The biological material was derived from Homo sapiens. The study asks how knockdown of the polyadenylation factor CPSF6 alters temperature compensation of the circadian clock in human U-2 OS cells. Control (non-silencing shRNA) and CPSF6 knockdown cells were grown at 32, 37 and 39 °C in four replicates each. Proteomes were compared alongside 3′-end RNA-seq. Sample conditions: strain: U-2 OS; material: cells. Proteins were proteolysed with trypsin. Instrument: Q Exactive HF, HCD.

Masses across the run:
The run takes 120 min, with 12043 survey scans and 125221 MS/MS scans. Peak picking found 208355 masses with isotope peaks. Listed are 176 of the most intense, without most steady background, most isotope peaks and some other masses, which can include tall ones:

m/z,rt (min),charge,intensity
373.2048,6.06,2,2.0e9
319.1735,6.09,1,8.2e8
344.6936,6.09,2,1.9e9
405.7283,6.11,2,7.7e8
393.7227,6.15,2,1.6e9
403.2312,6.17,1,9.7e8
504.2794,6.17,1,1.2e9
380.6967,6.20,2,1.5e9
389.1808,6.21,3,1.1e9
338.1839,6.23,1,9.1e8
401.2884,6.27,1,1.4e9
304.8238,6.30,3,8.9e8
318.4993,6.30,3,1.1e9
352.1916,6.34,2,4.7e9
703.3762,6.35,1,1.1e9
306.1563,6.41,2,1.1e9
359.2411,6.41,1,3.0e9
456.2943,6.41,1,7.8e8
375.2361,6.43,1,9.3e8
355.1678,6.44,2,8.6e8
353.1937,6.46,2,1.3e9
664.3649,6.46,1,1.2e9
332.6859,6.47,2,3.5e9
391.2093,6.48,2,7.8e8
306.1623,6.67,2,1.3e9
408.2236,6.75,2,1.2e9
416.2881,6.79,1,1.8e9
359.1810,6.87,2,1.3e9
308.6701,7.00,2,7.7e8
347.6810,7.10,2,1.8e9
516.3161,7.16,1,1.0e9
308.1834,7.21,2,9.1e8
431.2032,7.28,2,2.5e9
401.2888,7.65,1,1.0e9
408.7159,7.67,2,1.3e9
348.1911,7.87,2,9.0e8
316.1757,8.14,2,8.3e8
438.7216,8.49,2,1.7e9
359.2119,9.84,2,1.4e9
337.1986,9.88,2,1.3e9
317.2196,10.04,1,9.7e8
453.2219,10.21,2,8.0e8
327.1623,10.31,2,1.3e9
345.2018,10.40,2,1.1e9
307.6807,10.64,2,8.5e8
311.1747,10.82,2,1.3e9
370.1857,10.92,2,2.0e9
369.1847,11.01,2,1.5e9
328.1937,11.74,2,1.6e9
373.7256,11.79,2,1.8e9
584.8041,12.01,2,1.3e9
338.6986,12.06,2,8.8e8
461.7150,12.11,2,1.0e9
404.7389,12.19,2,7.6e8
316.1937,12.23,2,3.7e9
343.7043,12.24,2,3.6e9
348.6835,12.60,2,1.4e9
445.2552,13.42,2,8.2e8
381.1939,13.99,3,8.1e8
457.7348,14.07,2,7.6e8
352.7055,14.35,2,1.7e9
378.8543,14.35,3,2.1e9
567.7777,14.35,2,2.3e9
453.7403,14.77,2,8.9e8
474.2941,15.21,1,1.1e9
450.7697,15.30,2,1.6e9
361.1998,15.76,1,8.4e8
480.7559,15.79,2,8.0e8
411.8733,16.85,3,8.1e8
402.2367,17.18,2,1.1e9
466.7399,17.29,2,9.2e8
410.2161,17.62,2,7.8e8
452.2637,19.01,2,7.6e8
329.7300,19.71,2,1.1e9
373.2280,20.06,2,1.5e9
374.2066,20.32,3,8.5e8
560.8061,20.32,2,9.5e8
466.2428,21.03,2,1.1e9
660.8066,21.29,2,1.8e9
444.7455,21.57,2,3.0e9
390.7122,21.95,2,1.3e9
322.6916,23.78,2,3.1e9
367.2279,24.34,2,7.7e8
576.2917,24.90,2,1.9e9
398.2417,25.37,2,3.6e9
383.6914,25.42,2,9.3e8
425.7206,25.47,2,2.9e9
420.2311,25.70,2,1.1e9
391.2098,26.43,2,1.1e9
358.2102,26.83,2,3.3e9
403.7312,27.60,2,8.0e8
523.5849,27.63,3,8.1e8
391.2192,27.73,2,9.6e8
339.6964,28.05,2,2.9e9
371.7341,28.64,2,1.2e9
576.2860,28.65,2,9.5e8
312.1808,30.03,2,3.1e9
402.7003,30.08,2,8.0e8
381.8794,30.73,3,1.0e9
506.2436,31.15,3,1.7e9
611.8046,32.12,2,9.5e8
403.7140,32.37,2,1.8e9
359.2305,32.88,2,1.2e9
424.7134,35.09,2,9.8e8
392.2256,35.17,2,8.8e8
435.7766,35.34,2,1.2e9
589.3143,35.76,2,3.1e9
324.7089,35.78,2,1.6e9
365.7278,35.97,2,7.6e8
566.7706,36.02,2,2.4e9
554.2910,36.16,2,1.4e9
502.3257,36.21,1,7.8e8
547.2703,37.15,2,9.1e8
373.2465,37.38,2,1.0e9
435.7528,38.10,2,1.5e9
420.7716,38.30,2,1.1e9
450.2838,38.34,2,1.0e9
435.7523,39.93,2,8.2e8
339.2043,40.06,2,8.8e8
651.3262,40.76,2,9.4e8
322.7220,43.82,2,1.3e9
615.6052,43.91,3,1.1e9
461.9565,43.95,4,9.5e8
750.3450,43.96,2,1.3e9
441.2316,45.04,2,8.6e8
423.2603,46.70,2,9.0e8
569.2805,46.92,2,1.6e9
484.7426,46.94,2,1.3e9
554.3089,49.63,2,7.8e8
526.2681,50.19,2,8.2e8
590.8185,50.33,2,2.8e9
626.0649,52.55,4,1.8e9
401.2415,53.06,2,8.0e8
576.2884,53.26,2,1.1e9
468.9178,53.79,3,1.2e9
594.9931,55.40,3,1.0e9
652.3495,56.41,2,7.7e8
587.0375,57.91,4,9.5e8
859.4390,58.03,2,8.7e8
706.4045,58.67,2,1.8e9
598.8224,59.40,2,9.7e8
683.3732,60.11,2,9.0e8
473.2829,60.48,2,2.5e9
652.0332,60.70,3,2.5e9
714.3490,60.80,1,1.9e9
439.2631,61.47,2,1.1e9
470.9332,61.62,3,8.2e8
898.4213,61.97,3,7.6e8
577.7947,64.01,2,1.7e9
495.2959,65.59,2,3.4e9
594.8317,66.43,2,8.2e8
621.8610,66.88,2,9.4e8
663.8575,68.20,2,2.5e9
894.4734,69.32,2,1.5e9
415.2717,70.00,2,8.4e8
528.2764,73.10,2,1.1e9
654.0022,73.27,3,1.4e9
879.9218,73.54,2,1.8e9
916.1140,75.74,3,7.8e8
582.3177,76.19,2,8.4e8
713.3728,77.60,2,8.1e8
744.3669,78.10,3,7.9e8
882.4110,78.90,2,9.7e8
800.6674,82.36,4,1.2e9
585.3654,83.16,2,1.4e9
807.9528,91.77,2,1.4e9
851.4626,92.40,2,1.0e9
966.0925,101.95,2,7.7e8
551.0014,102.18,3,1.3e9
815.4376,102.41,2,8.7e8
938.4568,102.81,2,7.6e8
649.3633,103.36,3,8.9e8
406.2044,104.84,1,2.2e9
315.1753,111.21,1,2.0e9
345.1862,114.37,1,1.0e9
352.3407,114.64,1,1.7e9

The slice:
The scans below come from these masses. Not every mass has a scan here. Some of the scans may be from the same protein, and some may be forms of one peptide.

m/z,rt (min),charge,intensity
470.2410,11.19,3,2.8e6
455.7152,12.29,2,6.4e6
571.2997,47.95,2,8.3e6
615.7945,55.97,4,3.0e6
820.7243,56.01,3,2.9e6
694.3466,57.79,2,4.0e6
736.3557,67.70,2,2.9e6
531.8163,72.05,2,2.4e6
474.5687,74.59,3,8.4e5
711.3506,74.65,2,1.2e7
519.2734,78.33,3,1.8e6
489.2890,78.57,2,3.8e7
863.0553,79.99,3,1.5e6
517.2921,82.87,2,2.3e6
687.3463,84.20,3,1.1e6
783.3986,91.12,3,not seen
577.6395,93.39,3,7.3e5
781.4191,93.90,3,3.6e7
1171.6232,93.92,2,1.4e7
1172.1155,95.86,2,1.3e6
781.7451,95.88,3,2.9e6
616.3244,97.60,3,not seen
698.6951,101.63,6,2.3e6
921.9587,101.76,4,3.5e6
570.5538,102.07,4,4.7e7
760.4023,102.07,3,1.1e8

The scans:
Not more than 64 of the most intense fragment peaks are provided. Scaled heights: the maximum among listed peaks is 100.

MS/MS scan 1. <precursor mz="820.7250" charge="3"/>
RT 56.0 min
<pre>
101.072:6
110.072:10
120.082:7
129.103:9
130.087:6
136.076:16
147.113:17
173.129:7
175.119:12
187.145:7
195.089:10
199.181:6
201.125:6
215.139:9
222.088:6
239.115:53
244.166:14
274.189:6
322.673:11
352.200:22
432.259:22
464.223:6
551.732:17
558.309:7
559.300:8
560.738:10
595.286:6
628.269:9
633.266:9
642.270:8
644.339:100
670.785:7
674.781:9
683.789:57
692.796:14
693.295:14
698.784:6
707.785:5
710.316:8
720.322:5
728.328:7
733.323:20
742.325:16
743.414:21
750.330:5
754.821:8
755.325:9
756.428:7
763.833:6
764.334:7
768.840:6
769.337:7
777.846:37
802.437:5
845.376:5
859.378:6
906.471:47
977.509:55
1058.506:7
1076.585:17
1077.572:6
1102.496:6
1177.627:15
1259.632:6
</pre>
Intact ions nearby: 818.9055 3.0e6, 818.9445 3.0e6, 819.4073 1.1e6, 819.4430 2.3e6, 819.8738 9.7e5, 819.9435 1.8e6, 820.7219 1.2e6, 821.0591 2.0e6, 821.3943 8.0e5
Peak annotations: y1 (175.119), y4 (432.259), y6 (644.339), y6++ (322.673), y7 (743.414), y8 (906.471), y9 (977.509), y10 (1076.585), y11 (1177.627), b2 (239.115), b3 (352.200), b5 (595.286), b6 (710.316), b10++ (560.738), b11++ (642.270), b12++ (692.796), b13++ (742.325), b14++ (777.846), b15++ (859.378), b10-H2O++ (551.732), b11-H2O++ (633.266), b12-H2O++ (683.789), b13-H2O++ (733.323), b14-H2O++ (768.840), b14-NH3++ (769.337), int TV-CO (173.129), int TV (201.125), immonium Q (101.072), immonium H (110.072), immonium Y (136.076), b12++ isotope (693.295)
Matches:
- THIQDN[Deamidated]HDGTYTVAYVPDVTGR - 0.95

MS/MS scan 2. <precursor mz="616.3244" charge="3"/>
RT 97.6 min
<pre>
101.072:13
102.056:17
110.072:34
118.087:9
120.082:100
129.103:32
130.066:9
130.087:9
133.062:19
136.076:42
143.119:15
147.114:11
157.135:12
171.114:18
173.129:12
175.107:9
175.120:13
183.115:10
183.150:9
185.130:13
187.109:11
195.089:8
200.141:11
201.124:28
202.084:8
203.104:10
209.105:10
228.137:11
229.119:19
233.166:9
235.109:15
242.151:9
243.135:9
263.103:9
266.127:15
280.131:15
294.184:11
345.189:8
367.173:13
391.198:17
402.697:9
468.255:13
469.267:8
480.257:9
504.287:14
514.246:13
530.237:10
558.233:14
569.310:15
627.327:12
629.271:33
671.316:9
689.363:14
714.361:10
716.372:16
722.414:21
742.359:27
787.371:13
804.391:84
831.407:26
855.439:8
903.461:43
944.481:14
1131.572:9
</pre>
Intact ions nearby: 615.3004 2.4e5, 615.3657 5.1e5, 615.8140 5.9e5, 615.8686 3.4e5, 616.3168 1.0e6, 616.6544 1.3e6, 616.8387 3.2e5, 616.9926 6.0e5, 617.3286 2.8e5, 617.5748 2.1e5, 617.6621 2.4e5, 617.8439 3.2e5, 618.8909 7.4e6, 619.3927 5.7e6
Peak annotations: y5 (468.255), y6 (569.310), y7 (716.372), y8 (831.407), y9 (944.481), b3 (391.198), b4 (504.287), b6 (689.363), b6++ (345.189), b7 (804.391), b7++ (402.697), b8 (903.461), b10 (1131.572), b14++ (787.371), y2-H2O (185.130), int GHA (266.127), int TGHA (367.173), immonium Q (101.072), immonium H (110.072), immonium F (120.082)
Matches:
- KFDLGQDVIDFTGHALA - 0.90

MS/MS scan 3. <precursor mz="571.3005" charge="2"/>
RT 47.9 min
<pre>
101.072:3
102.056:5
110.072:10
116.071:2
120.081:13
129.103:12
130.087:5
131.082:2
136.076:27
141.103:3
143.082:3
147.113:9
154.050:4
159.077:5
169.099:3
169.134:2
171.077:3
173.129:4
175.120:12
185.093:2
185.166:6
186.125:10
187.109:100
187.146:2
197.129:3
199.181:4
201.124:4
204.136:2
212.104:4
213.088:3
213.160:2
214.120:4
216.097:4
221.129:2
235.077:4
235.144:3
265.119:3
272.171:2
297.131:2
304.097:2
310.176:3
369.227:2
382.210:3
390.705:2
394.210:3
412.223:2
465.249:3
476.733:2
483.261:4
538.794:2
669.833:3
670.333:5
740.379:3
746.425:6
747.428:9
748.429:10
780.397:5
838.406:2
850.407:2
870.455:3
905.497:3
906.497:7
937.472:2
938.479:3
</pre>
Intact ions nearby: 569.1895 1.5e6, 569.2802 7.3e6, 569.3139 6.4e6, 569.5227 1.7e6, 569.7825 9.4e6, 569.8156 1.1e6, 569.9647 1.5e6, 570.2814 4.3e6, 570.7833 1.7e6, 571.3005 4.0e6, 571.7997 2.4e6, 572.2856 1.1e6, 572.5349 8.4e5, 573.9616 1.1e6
Peak annotations: y2 (187.109), b2 (159.077), b3 (216.097), b6 (483.261), y2-H2O (169.099), b6-H2O (465.249), b10-H2O (838.406), b11-H2O (937.472), a2 (131.082), int GPG (212.104), int PGLN (382.210), b11-H2O isotope (938.479)
Matches:
- ASGPGLNTTGVPA - 0.60
- another sequence or form - 0.40

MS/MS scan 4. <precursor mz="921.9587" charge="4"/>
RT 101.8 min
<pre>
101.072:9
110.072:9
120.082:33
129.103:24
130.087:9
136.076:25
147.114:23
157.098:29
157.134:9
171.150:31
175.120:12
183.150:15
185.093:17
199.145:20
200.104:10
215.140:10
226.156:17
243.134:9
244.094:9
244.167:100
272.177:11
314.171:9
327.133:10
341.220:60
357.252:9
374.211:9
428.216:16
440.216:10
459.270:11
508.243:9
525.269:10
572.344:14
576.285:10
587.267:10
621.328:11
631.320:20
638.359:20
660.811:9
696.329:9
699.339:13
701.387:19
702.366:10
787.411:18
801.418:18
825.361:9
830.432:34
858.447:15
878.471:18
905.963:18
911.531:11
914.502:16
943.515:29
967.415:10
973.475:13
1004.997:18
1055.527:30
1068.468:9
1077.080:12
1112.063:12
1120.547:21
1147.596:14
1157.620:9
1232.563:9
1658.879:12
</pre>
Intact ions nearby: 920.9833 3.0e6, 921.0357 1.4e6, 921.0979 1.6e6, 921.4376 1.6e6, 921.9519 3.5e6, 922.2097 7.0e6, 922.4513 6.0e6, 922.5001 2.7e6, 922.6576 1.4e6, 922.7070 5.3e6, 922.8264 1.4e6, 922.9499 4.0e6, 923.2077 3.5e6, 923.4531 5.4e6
Peak annotations: y1 (147.114), y2 (244.167), y3 (357.252), y5 (572.344), y6 (701.387), y7 (830.432), y8 (943.515), y10 (1157.620), y18++ (1004.997), y19++ (1055.527), y20++ (1112.063), y21++ (1147.596), b2 (199.145), b3 (314.171), b4 (428.216), b5 (525.269), b6 (638.359), b7 (801.418), b8 (914.502), y1-H2O (129.103), y1-NH3 (130.087), y2-H2O (226.156), b5-NH3 (508.243), b6-NH3 (621.328), a2 (171.150), precursor-CH4SO++++ (905.963), int GAA (200.104), int LT (215.140), int EL (243.134), int QD (244.094), int DNP (327.133), int PIY (374.211), int DNPI (440.216), immonium Q (101.072), immonium H (110.072), immonium Y (136.076)
Matches:
- VVDNPIYLSDM[Oxidation]GAALTGAESHELQDVLEETNIPK - 0.99

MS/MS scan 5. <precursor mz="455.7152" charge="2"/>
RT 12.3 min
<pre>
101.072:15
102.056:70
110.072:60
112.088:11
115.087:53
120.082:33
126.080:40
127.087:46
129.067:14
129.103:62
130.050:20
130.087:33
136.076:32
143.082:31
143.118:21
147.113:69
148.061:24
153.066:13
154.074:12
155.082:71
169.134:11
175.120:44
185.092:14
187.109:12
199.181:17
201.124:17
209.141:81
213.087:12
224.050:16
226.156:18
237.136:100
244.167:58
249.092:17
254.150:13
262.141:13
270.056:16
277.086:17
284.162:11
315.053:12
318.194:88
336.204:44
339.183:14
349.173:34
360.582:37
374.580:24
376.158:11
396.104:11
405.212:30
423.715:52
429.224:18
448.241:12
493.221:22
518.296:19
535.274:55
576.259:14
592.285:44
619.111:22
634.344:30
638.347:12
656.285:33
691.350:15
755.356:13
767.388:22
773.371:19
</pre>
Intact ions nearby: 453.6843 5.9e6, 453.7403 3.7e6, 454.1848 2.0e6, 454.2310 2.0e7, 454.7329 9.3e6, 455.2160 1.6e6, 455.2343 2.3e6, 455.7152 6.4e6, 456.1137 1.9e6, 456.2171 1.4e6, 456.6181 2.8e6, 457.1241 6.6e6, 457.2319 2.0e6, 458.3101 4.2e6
Peak annotations: y1 (147.113), y2 (262.141), y3 (349.173), y4 (448.241), y5 (535.274), y6 (634.344), b2 (277.086), b3 (376.158), y1-H2O (129.103), y1-NH3 (130.087), b2-CH4SO (213.087), a2 (249.092), precursor-CH4SO++ (423.715), immonium E (102.056)
Matches:
- M[Oxidation]EVSVSDK - 0.99

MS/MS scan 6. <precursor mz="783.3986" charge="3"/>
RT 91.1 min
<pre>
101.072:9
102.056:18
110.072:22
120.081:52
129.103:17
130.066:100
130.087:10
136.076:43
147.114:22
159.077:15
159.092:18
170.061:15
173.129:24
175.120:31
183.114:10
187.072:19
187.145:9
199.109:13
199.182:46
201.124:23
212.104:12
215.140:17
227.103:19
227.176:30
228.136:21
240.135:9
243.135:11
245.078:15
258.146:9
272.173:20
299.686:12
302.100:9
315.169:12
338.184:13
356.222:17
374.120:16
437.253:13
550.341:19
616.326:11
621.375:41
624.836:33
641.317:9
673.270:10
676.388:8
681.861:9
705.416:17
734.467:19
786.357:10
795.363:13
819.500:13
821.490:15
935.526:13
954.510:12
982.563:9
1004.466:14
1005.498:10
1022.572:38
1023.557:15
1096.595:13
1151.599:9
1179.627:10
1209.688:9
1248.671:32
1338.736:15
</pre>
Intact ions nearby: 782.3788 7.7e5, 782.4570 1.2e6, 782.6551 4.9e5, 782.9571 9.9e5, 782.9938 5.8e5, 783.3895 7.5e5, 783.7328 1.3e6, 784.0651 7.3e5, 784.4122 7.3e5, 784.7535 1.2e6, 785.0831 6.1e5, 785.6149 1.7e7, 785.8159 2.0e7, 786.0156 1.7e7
Peak annotations: y1 (175.120), y2 (338.184), y3 (437.253), y4 (550.341), y5 (621.375), y6 (734.467), y7 (821.490), y8 (935.526), y9 (1022.572), y10 (1151.599), y11 (1248.671), y11++ (624.836), y12++ (681.861), b2 (187.072), b3 (302.100), b6 (673.270), b7 (786.357), y11-NH3++ (616.326), a2 (159.077), int TVN (315.169), int ELL (356.222), int EDE (374.120), immonium E (102.056), immonium Y (136.076)
Matches:
- GEDEELLTVNPESNSLALVYR - 0.99

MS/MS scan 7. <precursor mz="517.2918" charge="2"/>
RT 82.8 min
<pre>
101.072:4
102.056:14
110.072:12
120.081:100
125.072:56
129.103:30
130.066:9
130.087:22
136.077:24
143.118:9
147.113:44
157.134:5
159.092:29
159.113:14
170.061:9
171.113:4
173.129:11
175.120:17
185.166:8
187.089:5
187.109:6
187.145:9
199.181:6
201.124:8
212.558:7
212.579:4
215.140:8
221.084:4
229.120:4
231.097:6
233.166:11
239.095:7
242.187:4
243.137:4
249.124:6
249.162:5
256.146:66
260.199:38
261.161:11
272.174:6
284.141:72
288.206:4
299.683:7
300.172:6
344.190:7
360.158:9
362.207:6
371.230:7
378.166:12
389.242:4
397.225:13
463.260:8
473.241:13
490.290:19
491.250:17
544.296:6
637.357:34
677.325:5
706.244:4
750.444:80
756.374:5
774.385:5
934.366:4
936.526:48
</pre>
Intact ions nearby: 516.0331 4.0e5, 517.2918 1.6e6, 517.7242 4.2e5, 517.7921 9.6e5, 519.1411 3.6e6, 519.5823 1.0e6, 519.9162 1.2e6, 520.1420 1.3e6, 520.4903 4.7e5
Peak annotations: y1 (147.113), y2 (260.199), y3 (389.242), y4 (490.290), y5 (637.357), y6 (750.444), y7 (936.526), b2 (284.141), b3 (397.225), b4 (544.296), b6 (774.385), y1-H2O (129.103), y1-NH3 (130.087), y2-H2O (242.187), y3-H2O (371.230), b6-H2O (756.374), a2 (256.146), int EI-CO (215.140), int TE (231.097), int LF-CO (233.166), int EI (243.137), int FT (249.124), int LF (261.161), int WL-CO (272.174), int WL (300.172), int FTE-H2O (360.158), int LFT (362.207), int FTE (378.166), int LFTE (491.250), immonium E (102.056), immonium F (120.081), immonium W (159.092)
Matches:
- PWLFTEIK - 0.99

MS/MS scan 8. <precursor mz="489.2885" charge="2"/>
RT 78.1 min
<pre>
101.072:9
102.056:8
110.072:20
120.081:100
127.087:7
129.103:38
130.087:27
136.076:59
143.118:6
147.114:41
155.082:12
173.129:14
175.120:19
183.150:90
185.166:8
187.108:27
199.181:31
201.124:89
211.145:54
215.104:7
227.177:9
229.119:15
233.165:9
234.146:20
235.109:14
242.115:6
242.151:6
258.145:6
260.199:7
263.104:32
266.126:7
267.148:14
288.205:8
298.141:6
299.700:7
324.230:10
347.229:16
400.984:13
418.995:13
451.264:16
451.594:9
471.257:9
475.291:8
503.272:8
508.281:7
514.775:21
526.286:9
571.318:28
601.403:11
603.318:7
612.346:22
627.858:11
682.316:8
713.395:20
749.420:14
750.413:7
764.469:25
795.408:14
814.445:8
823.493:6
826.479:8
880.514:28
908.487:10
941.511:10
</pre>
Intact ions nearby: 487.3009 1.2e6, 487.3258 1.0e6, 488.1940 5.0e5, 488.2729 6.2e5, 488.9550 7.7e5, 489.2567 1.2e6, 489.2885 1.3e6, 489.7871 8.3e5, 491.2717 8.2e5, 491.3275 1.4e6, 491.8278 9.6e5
Peak annotations: y1 (147.114), y2 (260.199), y3 (347.229), y7 (823.493), y8 (880.514), b2 (155.082), b3 (242.115), y1-H2O (129.103), y1-NH3 (130.087), a2 (127.087), immonium Y (136.076)
Matches:
- PGSYLISIK - 0.85
- another sequence or form - 0.15

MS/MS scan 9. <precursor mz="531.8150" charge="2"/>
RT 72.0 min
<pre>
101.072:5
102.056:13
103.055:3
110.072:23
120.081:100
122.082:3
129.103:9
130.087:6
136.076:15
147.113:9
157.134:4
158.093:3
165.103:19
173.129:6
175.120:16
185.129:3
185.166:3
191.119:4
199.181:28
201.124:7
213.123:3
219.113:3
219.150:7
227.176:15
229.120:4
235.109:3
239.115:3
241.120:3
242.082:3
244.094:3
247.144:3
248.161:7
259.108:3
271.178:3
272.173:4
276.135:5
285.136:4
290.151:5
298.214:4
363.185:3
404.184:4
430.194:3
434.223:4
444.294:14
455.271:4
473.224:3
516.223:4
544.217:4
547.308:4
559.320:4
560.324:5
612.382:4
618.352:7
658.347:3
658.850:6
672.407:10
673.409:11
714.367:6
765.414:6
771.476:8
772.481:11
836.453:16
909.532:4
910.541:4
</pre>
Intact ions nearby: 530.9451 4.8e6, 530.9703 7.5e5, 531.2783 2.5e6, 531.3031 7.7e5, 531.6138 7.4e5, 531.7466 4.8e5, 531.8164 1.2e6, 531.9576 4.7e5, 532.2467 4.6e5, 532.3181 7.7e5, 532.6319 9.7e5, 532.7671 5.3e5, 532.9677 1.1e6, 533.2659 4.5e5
Peak annotations: y1 (147.113), y2 (248.161), y3 (363.185), y4 (434.223), y5 (547.308), y6 (618.352), y7 (765.414), y8 (836.453), b2 (227.176), b3 (298.214), y1-H2O (129.103), y1-NH3 (130.087), a2 (199.181), int LA-CO (157.134), int LA (185.129), int AF-CO (191.119), int AF (219.113), int AFA (290.151), immonium F (120.081)
Matches:
- LLAFALADTK - 0.99

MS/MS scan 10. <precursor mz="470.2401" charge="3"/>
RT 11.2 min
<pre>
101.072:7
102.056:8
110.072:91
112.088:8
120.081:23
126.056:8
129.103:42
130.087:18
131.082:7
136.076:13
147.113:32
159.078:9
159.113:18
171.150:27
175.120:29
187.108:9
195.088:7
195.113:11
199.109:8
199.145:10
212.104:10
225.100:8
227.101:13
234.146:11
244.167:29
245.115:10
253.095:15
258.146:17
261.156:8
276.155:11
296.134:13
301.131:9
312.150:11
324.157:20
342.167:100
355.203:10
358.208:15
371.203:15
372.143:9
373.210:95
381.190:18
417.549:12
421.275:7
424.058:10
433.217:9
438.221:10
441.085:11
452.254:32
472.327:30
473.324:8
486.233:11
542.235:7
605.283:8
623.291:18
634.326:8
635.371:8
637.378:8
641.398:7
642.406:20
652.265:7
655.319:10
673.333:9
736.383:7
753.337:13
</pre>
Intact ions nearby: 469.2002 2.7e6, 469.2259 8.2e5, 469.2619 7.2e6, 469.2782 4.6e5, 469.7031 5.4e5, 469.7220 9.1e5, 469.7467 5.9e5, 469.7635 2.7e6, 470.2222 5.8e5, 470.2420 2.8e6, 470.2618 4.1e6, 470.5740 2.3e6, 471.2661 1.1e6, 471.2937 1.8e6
Peak annotations: y1 (147.113), y2 (234.146), y3 (371.203), y4 (486.233), y5 (623.291), y5++ (312.150), y6 (736.383), y10+++ (417.549), b2 (159.078), b3 (296.134), b6 (673.333), y1-H2O (129.103), y1-NH3 (130.087), y5-H2O (605.283), b5-H2O (542.235), b6-H2O (655.319), a2 (131.082), immonium H (110.072), immonium Y (136.076)
Matches:
- TGHYTLIHDHSK - 0.99

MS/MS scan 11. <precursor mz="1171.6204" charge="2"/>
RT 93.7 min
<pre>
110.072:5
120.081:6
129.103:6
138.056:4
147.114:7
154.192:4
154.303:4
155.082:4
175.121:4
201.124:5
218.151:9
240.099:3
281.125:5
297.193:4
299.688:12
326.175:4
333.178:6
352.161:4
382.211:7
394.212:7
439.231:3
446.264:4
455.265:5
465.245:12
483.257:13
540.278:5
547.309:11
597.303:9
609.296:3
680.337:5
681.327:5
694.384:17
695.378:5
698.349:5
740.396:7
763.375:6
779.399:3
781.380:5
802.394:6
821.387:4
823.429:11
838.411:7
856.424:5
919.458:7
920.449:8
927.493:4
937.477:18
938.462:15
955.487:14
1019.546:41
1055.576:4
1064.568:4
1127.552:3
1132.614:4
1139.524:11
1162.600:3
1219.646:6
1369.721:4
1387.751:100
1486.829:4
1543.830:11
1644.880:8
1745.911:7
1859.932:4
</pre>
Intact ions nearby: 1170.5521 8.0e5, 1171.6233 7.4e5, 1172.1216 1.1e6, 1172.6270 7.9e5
Peak annotations: y1 (147.114), y2 (218.151), y3 (333.178), y4 (446.264), y5 (547.309), y6 (694.384), y7 (823.429), y9 (1019.546), y10 (1132.614), y11 (1219.646), y13 (1387.751), y14 (1486.829), y15 (1543.830), y16 (1644.880), y17 (1745.911), b6 (483.257), b7 (597.303), b8 (698.349), b10 (856.424), b11 (955.487), y1-H2O (129.103), y2-NH3 (201.124), y13-H2O (1369.721), y21-NH3++ (1055.576), b5-H2O (352.161), b6-H2O (465.245), b8-H2O (680.337), b8-NH3 (681.327), b9-H2O (781.380), b10-H2O (838.411), b11-H2O (937.477), b11-NH3 (938.462), a6 (455.265), a11 (927.493), precursor-H2O++ (1162.600), int GP (155.082), int PVE (326.175), int PGLN (382.211), immonium F (120.081)
Matches:
- ASGPGLNTTGVPASLPVEFTIDAK - 0.99

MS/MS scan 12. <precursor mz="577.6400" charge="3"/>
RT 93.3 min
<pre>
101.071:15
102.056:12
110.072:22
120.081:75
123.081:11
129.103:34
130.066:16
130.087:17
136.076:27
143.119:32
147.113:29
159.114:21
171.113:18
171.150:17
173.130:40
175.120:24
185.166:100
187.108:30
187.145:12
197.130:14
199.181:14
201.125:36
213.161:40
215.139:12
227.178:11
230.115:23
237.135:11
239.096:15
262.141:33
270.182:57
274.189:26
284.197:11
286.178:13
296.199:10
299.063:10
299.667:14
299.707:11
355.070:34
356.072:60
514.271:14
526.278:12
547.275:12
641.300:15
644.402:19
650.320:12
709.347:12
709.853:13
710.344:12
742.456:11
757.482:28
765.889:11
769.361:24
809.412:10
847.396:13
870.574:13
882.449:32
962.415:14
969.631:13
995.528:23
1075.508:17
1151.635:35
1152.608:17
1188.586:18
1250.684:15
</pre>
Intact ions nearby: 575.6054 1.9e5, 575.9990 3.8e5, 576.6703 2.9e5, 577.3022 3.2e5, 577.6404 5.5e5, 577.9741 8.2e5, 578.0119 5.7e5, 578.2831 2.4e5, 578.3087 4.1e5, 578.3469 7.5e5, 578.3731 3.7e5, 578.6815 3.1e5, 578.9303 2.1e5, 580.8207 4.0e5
Peak annotations: y1 (147.113), y2 (262.141), y5 (547.275), y6 (710.344), y7 (847.396), y8 (962.415), y9 (1075.508), y10 (1188.586), y12++ (709.347), y13++ (765.889), y14++ (809.412), b2 (201.125), y1-H2O (129.103), y1-NH3 (130.087), y11-NH3++ (650.320), b3-H2O (296.199), b5-NH3 (526.278), a2 (173.130), immonium Q (101.071), immonium H (110.072), immonium Y (136.076), y12++ isotope (709.853)
Matches:
- LSLTQLIDHYGLDDK - 0.99
Further peaks fit a co-eluting peptide: VLGIVVGVLLQDHDVR, 3+, precursor 578.02. Ions: y1 (175.120), b2 (213.161), b3 (270.182), y2 (274.189), y5 (641.300), y6 (769.361), y7 (882.449), y8 (995.528), y11 (1250.684)

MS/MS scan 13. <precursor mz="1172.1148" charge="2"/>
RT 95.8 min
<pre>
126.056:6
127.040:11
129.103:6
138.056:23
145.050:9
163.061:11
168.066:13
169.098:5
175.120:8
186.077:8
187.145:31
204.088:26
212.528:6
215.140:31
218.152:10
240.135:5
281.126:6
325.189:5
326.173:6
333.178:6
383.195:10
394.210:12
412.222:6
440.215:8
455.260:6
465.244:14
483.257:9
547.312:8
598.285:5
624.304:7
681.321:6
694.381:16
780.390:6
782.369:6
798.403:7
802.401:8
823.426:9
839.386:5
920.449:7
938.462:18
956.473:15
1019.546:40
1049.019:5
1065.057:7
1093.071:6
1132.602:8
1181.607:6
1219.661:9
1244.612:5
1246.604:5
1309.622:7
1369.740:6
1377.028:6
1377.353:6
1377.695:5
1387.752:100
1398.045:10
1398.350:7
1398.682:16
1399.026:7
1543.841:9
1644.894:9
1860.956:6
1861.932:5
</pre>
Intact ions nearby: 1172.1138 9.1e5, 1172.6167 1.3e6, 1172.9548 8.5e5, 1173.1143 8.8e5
Compared with scan 11, this peptide measures about 0.99 Da heavier. Shared peaks include scan 11's y5, y6, y7, y9, y11, y13, y15 and y16. Shifted by that mass: that scan's b7 to 598.285, b11 to 956.473.
Peak annotations: y2 (218.152), y3 (333.178), y5 (547.312), y6 (694.381), y7 (823.426), y9 (1019.546), y11 (1219.661), y13 (1387.752), y15 (1543.841), y16 (1644.894), y18 (1860.956), y22++ (1093.071), b6 (483.257), b7 (598.285), b11 (956.473), y1-H2O (129.103), y13-H2O (1369.740), b6-H2O (465.244), b8-H2O (681.321), b9-H2O (782.369), b10-H2O (839.386), b11-H2O (938.462), a6 (455.260), int PA (169.098), int TI-CO (187.145), int TI (215.140), int GPGL (325.189), int PVE (326.173), int PGLN[Deamidated] (383.195)
Matches:
- ASGPGLN[Deamidated]TTGVPASLPVEFTIDAK - 0.99

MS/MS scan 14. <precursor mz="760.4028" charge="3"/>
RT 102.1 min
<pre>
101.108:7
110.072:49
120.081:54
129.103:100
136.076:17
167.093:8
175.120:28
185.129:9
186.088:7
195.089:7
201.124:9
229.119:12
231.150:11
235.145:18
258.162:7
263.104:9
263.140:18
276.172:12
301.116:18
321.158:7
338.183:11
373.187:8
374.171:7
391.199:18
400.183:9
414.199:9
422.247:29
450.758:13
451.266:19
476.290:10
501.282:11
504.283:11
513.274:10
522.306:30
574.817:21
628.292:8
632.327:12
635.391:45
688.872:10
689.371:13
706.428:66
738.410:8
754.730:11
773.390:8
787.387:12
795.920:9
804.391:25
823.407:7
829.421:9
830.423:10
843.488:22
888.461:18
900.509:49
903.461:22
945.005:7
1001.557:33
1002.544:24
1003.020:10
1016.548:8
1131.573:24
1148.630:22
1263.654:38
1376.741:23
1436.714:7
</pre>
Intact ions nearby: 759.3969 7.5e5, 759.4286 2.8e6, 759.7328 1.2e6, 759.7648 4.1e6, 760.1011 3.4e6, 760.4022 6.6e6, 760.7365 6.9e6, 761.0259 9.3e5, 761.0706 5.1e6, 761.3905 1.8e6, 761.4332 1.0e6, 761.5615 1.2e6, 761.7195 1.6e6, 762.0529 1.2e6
Compared with scan 2, the neutral mass is about 432.24 Da heavier. The peaks in common include that scan's b3, b4, b6, b7, b8, b10 and b14++. Shifted by that mass: that scan's y5 to 900.509 (y8 here), y6 to 1001.557 (y9 here), y7 to 1148.630 (y10 here), y8 to 1263.654 (y11 here), y9 to 1376.741 (y12 here).
Peak annotations: y1 (175.120), y2 (338.183), y3 (451.266), y4 (522.306), y5 (635.391), y6 (706.428), y7 (843.488), y7++ (422.247), y8 (900.509), y8++ (450.758), y9 (1001.557), y9++ (501.282), y10 (1148.630), y10++ (574.817), y11 (1263.654), y11++ (632.327), y12 (1376.741), y12++ (688.872), y13++ (738.410), y14++ (795.920), y16++ (888.461), y17++ (945.005), b2 (276.172), b3 (391.199), b4 (504.283), b6 (689.371), b7 (804.391), b8 (903.461), b9 (1016.548), b10 (1131.573), b13 (1436.714), b14++ (787.387), y2-NH3 (321.158), b2-H2O (258.162), b3-H2O (373.187), b3-NH3 (374.171), a1 (101.108), a4 (476.290), precursor-NH3+++ (754.730), int GH-CO (167.093), int AL (185.129), int GQ (186.088), int GH (195.089), int DL-CO (201.124), int DL (229.119), int FD (263.104), int GQD (301.116), int GQDV (400.183), int DLGQ (414.199), immonium H (110.072), immonium F (120.081), immonium Y (136.076)
Matches:
- KFDLGQDVIDFTGHALALYR - 0.99

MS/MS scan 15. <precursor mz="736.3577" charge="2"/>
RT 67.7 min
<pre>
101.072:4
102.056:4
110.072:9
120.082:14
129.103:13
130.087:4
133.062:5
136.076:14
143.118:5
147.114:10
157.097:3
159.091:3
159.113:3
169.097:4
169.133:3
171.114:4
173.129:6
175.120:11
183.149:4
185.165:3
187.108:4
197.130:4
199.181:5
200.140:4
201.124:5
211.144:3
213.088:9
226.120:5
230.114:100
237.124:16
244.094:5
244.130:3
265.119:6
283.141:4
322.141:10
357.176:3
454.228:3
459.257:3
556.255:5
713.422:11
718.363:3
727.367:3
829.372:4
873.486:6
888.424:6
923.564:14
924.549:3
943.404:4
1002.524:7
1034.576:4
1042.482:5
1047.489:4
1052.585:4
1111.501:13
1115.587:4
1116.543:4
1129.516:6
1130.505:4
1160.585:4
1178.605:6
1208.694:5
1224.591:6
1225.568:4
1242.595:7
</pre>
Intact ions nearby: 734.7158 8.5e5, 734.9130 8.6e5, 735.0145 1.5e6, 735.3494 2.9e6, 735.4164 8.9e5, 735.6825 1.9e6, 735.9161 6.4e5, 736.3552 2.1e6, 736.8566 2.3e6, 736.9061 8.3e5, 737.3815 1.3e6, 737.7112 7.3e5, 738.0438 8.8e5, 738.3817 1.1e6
Peak annotations: y1 (133.062), y2 (230.114), b5 (556.255), b7 (829.372), b9 (943.404), b10 (1042.482), b11 (1129.516), b12 (1242.595), y2-NH3 (213.088), b11-H2O (1111.501), b12-CH4SO (1178.605), b12-H2O (1224.591), int GVS-H2O (226.120), int GVS (244.130), immonium H (110.072), immonium W (159.091)
Matches:
- HTAM[Oxidation]VSWGGVSIPN - 0.98

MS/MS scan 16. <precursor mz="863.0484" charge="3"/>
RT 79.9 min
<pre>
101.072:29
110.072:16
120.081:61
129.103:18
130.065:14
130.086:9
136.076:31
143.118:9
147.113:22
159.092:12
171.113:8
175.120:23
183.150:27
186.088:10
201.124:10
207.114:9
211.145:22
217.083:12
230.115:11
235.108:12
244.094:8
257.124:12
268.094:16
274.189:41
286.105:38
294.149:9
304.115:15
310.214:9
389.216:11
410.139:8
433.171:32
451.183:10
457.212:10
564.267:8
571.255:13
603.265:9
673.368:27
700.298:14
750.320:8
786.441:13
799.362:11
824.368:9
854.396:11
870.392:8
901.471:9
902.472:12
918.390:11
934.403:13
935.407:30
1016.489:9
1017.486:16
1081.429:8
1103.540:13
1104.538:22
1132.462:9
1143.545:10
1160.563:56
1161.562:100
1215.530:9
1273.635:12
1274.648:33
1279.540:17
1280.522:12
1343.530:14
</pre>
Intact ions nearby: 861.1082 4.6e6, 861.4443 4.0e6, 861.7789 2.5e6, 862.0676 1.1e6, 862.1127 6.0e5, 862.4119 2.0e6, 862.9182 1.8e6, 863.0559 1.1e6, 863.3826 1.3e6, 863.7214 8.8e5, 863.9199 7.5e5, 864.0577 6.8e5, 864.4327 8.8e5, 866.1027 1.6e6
Peak annotations: y1 (147.113), y2 (294.149), y3 (457.212), y4 (571.255), y5 (700.298), y7 (934.403), b3 (257.124), y1-H2O (129.103), y1-NH3 (130.086), y6-CH4SO (799.362), a2 (101.072), int PLV (310.214), immonium F (120.081), immonium Y (136.076)
Matches:
- GAQAMQFGQPLVFDM[Dioxidation]AYENYM[Oxidation]K - 0.30
- GAQAM[Oxidation]QFGQPLVFDM[Dioxidation]AYENYMK - 0.05
- another sequence or form - 0.65

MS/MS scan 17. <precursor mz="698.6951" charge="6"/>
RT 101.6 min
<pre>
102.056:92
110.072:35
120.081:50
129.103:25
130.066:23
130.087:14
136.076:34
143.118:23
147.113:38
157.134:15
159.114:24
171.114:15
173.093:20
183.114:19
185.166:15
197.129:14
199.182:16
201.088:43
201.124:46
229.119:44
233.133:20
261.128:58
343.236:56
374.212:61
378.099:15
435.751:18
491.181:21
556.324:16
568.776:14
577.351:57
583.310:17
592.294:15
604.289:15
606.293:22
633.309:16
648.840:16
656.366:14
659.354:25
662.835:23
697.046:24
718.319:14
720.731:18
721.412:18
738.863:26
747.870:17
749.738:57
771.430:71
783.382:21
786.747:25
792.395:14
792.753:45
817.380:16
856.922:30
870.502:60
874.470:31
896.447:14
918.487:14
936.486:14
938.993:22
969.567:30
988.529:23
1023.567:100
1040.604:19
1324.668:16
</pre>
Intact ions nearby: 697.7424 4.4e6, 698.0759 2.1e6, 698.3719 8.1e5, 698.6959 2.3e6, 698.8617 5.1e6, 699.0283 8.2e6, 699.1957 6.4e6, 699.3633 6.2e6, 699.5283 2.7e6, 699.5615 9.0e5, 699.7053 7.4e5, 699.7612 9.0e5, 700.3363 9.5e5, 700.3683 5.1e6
Peak annotations: y1 (147.113), y3 (343.236), y5 (577.351), y7 (771.430), y8 (870.502), y8++ (435.751), y9 (969.567), y10 (1040.604), y11++ (556.324), y13++ (656.366), y17++ (874.470), y17+++ (583.310), y18++ (938.993), y19++ (988.529), y19+++ (659.354), y20+++ (697.046), y21+++ (720.731), y22+++ (749.738), y23+++ (792.753), b2 (229.119), b4 (491.181), b6 (718.319), b7 (817.380), b11++ (606.293), b12 (1324.668), b12++ (662.835), b15++ (792.395), b16++ (856.922), y1-H2O (129.103), y1-NH3 (130.087), y10-NH3 (1023.567), b14-H2O++ (747.870), b15-H2O++ (783.382), a2 (201.124), int AV-CO (143.118), int AV (171.114), int TA (173.093), int PV (197.129), int AE (201.088), int M[Oxidation]L-CO (233.133), int M[Oxidation]L (261.128), int DDM[Oxidation] (378.099), immonium E (102.056), immonium H (110.072)
Matches:
- IDDM[Oxidation]LNVSGHLLSTAEVESALVEHEAVAEAAVVGHPHPVK - 0.99

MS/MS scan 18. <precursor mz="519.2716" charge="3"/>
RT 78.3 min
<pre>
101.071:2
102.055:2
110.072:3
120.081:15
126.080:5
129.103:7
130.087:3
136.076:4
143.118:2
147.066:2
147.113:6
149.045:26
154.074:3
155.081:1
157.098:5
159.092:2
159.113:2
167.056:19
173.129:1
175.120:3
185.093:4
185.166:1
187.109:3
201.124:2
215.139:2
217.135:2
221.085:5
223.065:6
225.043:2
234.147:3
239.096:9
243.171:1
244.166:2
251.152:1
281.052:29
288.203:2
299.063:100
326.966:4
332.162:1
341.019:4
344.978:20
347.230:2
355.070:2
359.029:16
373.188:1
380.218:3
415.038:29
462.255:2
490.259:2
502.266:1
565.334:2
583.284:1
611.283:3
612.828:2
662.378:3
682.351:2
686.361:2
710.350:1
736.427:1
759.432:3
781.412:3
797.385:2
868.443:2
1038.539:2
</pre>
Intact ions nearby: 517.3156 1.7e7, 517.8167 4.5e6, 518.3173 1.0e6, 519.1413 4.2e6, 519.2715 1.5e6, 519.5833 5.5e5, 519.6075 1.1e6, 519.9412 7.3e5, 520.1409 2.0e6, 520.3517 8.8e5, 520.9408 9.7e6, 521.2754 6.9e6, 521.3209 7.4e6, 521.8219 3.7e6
Peak annotations: no assignments
Matches: no confident match

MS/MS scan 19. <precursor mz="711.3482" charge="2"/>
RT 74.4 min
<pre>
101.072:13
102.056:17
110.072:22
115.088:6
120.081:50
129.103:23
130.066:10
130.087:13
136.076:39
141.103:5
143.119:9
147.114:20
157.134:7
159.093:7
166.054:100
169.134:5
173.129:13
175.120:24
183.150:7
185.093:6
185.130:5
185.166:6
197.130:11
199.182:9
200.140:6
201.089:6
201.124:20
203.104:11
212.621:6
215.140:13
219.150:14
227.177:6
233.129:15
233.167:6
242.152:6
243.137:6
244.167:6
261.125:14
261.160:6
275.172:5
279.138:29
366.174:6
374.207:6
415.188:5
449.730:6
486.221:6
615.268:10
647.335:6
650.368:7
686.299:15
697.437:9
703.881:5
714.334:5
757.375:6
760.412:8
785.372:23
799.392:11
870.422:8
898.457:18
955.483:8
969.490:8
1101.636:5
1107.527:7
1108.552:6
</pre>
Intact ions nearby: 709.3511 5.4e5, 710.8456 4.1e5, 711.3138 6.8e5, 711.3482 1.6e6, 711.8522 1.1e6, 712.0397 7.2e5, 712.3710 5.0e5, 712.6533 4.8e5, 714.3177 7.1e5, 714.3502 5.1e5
Peak annotations: y1 (166.054), y2 (279.138), y3 (366.174), b2 (197.130), b7 (714.334), b8 (785.372), b9 (898.457), b10 (969.490), y2-CH4SO (215.140), a2 (169.134), a8 (757.375), int PSTEA (486.221), int PSTEAE (615.268), immonium E (102.056)
Matches:
- VPSTEAEALASSLM[Oxidation] - 0.99

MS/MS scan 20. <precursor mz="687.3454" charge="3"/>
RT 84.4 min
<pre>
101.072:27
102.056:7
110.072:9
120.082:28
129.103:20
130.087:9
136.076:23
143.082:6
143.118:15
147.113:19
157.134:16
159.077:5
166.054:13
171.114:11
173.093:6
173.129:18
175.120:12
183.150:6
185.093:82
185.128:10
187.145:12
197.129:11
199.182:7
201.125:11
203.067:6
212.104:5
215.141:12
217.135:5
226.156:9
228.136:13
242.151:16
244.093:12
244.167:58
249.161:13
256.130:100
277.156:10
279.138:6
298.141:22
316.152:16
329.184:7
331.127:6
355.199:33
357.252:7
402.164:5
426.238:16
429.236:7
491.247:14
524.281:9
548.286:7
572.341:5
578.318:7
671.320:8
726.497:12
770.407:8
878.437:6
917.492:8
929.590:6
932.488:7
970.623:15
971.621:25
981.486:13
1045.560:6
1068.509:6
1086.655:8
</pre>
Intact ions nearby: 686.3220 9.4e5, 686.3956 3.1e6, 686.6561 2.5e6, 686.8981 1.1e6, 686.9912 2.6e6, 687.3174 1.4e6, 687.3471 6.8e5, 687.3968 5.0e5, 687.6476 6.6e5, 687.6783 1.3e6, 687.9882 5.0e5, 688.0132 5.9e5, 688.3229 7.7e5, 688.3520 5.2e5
Peak annotations: y1 (175.120), y4 (524.281), y5 (671.320), y8 (981.486), y8++ (491.247), y9 (1068.509), b2 (203.067), b3 (316.152), b4 (429.236), y8-CH4SO (917.492), b3-H2O (298.141), immonium F (120.082), immonium Y (136.076)
Matches:
- DSIIYLTADSPNVM[Oxidation]TTFR - 0.90

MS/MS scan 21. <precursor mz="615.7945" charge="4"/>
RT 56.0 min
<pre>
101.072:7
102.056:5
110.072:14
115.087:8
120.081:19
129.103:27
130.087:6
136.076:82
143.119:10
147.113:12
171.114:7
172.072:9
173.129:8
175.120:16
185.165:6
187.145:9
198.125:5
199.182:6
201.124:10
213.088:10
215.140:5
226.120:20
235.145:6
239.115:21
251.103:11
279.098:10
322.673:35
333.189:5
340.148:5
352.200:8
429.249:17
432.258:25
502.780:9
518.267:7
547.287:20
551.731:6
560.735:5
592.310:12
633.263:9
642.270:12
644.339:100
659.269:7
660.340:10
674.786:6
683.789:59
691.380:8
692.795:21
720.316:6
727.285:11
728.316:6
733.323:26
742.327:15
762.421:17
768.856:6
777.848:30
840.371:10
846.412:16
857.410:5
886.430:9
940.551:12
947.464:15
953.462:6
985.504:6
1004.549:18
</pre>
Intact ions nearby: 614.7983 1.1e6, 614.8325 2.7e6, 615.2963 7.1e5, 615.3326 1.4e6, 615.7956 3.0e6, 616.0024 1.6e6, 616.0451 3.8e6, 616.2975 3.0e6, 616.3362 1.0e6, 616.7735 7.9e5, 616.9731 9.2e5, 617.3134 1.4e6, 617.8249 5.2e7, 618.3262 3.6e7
The same neutral mass as scan 1, at another charge and at about the same time. Recurring here: scan 1's b11++, b12++, b13++, b14++, y1, y4, y6 and y6++.
Peak annotations: y1 (175.120), y3 (333.189), y4 (432.258), y5 (547.287), y6 (644.339), y6++ (322.673), b2 (239.115), b3 (352.200), b10++ (560.735), b11++ (642.270), b12++ (692.795), b13++ (742.327), b14++ (777.848), b10-H2O++ (551.731), b11-H2O++ (633.263), b12-H2O++ (683.789), b13-H2O++ (733.323), int VA-CO (143.119), int VA (171.114), int TV-CO (173.129), int TV (201.124), int PD (213.088), immonium Q (101.072), immonium H (110.072), immonium Y (136.076)
Matches:
- THIQDN[Deamidated]HDGTYTVAYVPDVTGR - 0.80
- THIQ[Deamidated]DNHDGTYTVAYVPDVTGR - 0.10

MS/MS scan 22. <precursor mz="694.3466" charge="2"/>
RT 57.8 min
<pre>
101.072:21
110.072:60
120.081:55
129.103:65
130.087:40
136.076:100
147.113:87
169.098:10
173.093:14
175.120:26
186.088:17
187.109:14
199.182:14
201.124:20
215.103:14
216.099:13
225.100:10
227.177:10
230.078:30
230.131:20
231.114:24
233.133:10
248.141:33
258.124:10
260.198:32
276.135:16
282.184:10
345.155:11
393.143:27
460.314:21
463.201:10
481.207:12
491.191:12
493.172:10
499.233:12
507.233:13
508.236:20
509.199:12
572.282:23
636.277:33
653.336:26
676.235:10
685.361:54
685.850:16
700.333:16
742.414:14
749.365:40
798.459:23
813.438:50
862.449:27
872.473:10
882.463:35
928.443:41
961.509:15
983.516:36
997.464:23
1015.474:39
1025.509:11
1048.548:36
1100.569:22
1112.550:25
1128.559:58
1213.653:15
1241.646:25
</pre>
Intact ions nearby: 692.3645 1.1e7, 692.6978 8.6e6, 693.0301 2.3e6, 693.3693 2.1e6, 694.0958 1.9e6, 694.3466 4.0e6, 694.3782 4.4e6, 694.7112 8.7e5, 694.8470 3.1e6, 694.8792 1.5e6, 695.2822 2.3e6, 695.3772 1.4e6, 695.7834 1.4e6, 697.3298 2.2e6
Peak annotations: y1 (175.120), y4 (507.233), y5 (636.277), y6 (749.365), y7 (862.449), y8 (1025.509), y9 (1112.550), b2 (276.135), y5-CH4SO (572.282), y6-CH4SO (685.361), y8-CH4SO (961.509), y9-CH4SO (1048.548), b2-H2O (258.124), b3-H2O (345.155), b4-NH3 (509.199), a1 (101.072), a2 (248.141), immonium F (120.081), immonium Y (136.076)
Matches:
- QFSYLIENM[Oxidation]AR - 0.90

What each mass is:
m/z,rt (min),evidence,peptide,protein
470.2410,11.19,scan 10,TGHYTLIHDHSK,OGFOD1
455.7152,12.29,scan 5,M[Oxidation]EVSVSDK,CMAS
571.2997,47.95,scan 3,ASGPGLNTTGVPA (uncertain),"FLNA, if the peptide is right"
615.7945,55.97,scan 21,THIQDN[Deamidated]HDGTYTVAYVPDVTGR (site uncertain),FLNA
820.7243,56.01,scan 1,THIQDN[Deamidated]HDGTYTVAYVPDVTGR,FLNA
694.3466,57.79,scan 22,QFSYLIENM[Oxidation]AR,MRPS2
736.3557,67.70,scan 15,HTAM[Oxidation]VSWGGVSIPN,FLNA
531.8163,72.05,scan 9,LLAFALADTK,ANAPC4
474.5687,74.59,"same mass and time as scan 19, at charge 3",VPSTEAEALASSLM[Oxidation],GDI2
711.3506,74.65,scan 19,VPSTEAEALASSLM[Oxidation],GDI2
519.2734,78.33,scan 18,unlabelled,-
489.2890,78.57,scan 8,PGSYLISIK,FLNA
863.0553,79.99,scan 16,GAQAMQFGQPLVFDM[Dioxidation]AYENYM[Oxidation]K (only a guess),"TRMT10C, if the peptide is right"
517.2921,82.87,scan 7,PWLFTEIK,DUS3L
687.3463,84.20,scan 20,DSIIYLTADSPNVM[Oxidation]TTFR,TRMT10C
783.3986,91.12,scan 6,GEDEELLTVNPESNSLALVYR,OGFOD1
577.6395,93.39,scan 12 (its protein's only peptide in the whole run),LSLTQLIDHYGLDDK,SFR1 (rests on one peptide)
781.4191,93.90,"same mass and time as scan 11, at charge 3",ASGPGLNTTGVPASLPVEFTIDAK,FLNA
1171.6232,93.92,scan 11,ASGPGLNTTGVPASLPVEFTIDAK,FLNA
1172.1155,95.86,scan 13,ASGPGLN[Deamidated]TTGVPASLPVEFTIDAK,FLNA
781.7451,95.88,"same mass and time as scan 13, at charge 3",ASGPGLN[Deamidated]TTGVPASLPVEFTIDAK,FLNA
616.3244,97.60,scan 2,KFDLGQDVIDFTGHALA,GDI2 (or a close relative)
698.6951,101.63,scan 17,IDDM[Oxidation]LNVSGHLLSTAEVESALVEHEAVAEAAVVGHPHPVK,ACSS2
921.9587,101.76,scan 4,VVDNPIYLSDM[Oxidation]GAALTGAESHELQDVLEETNIPK,LONP1
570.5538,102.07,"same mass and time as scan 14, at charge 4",KFDLGQDVIDFTGHALALYR,GDI2 (or a close relative)
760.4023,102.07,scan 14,KFDLGQDVIDFTGHALALYR,GDI2 (or a close relative)

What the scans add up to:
- Scans 1, 8, 11, 13, 15 and 21: 4 peptides of Filamin-A (FLNA, P21333). These scans cover residues 743-756, 1550-1573, 1594-1615 and 2492-2500 of its 2647 residues. Scan 3 may belong here too.
- Scans 2, 14 and 19: 3 peptides of Rab GDP dissociation inhibitor beta (GDI2, P50395). These scans cover residues 119-132 and 174-193 of its 445 residues. 2 of the peptides could also come from a close relative.
- Scans 6 and 10: 2 peptides of Prolyl 3-hydroxylase OGFOD1 (OGFOD1, Q8N543). These scans cover residues 444-455 and 485-505 of its 542 residues.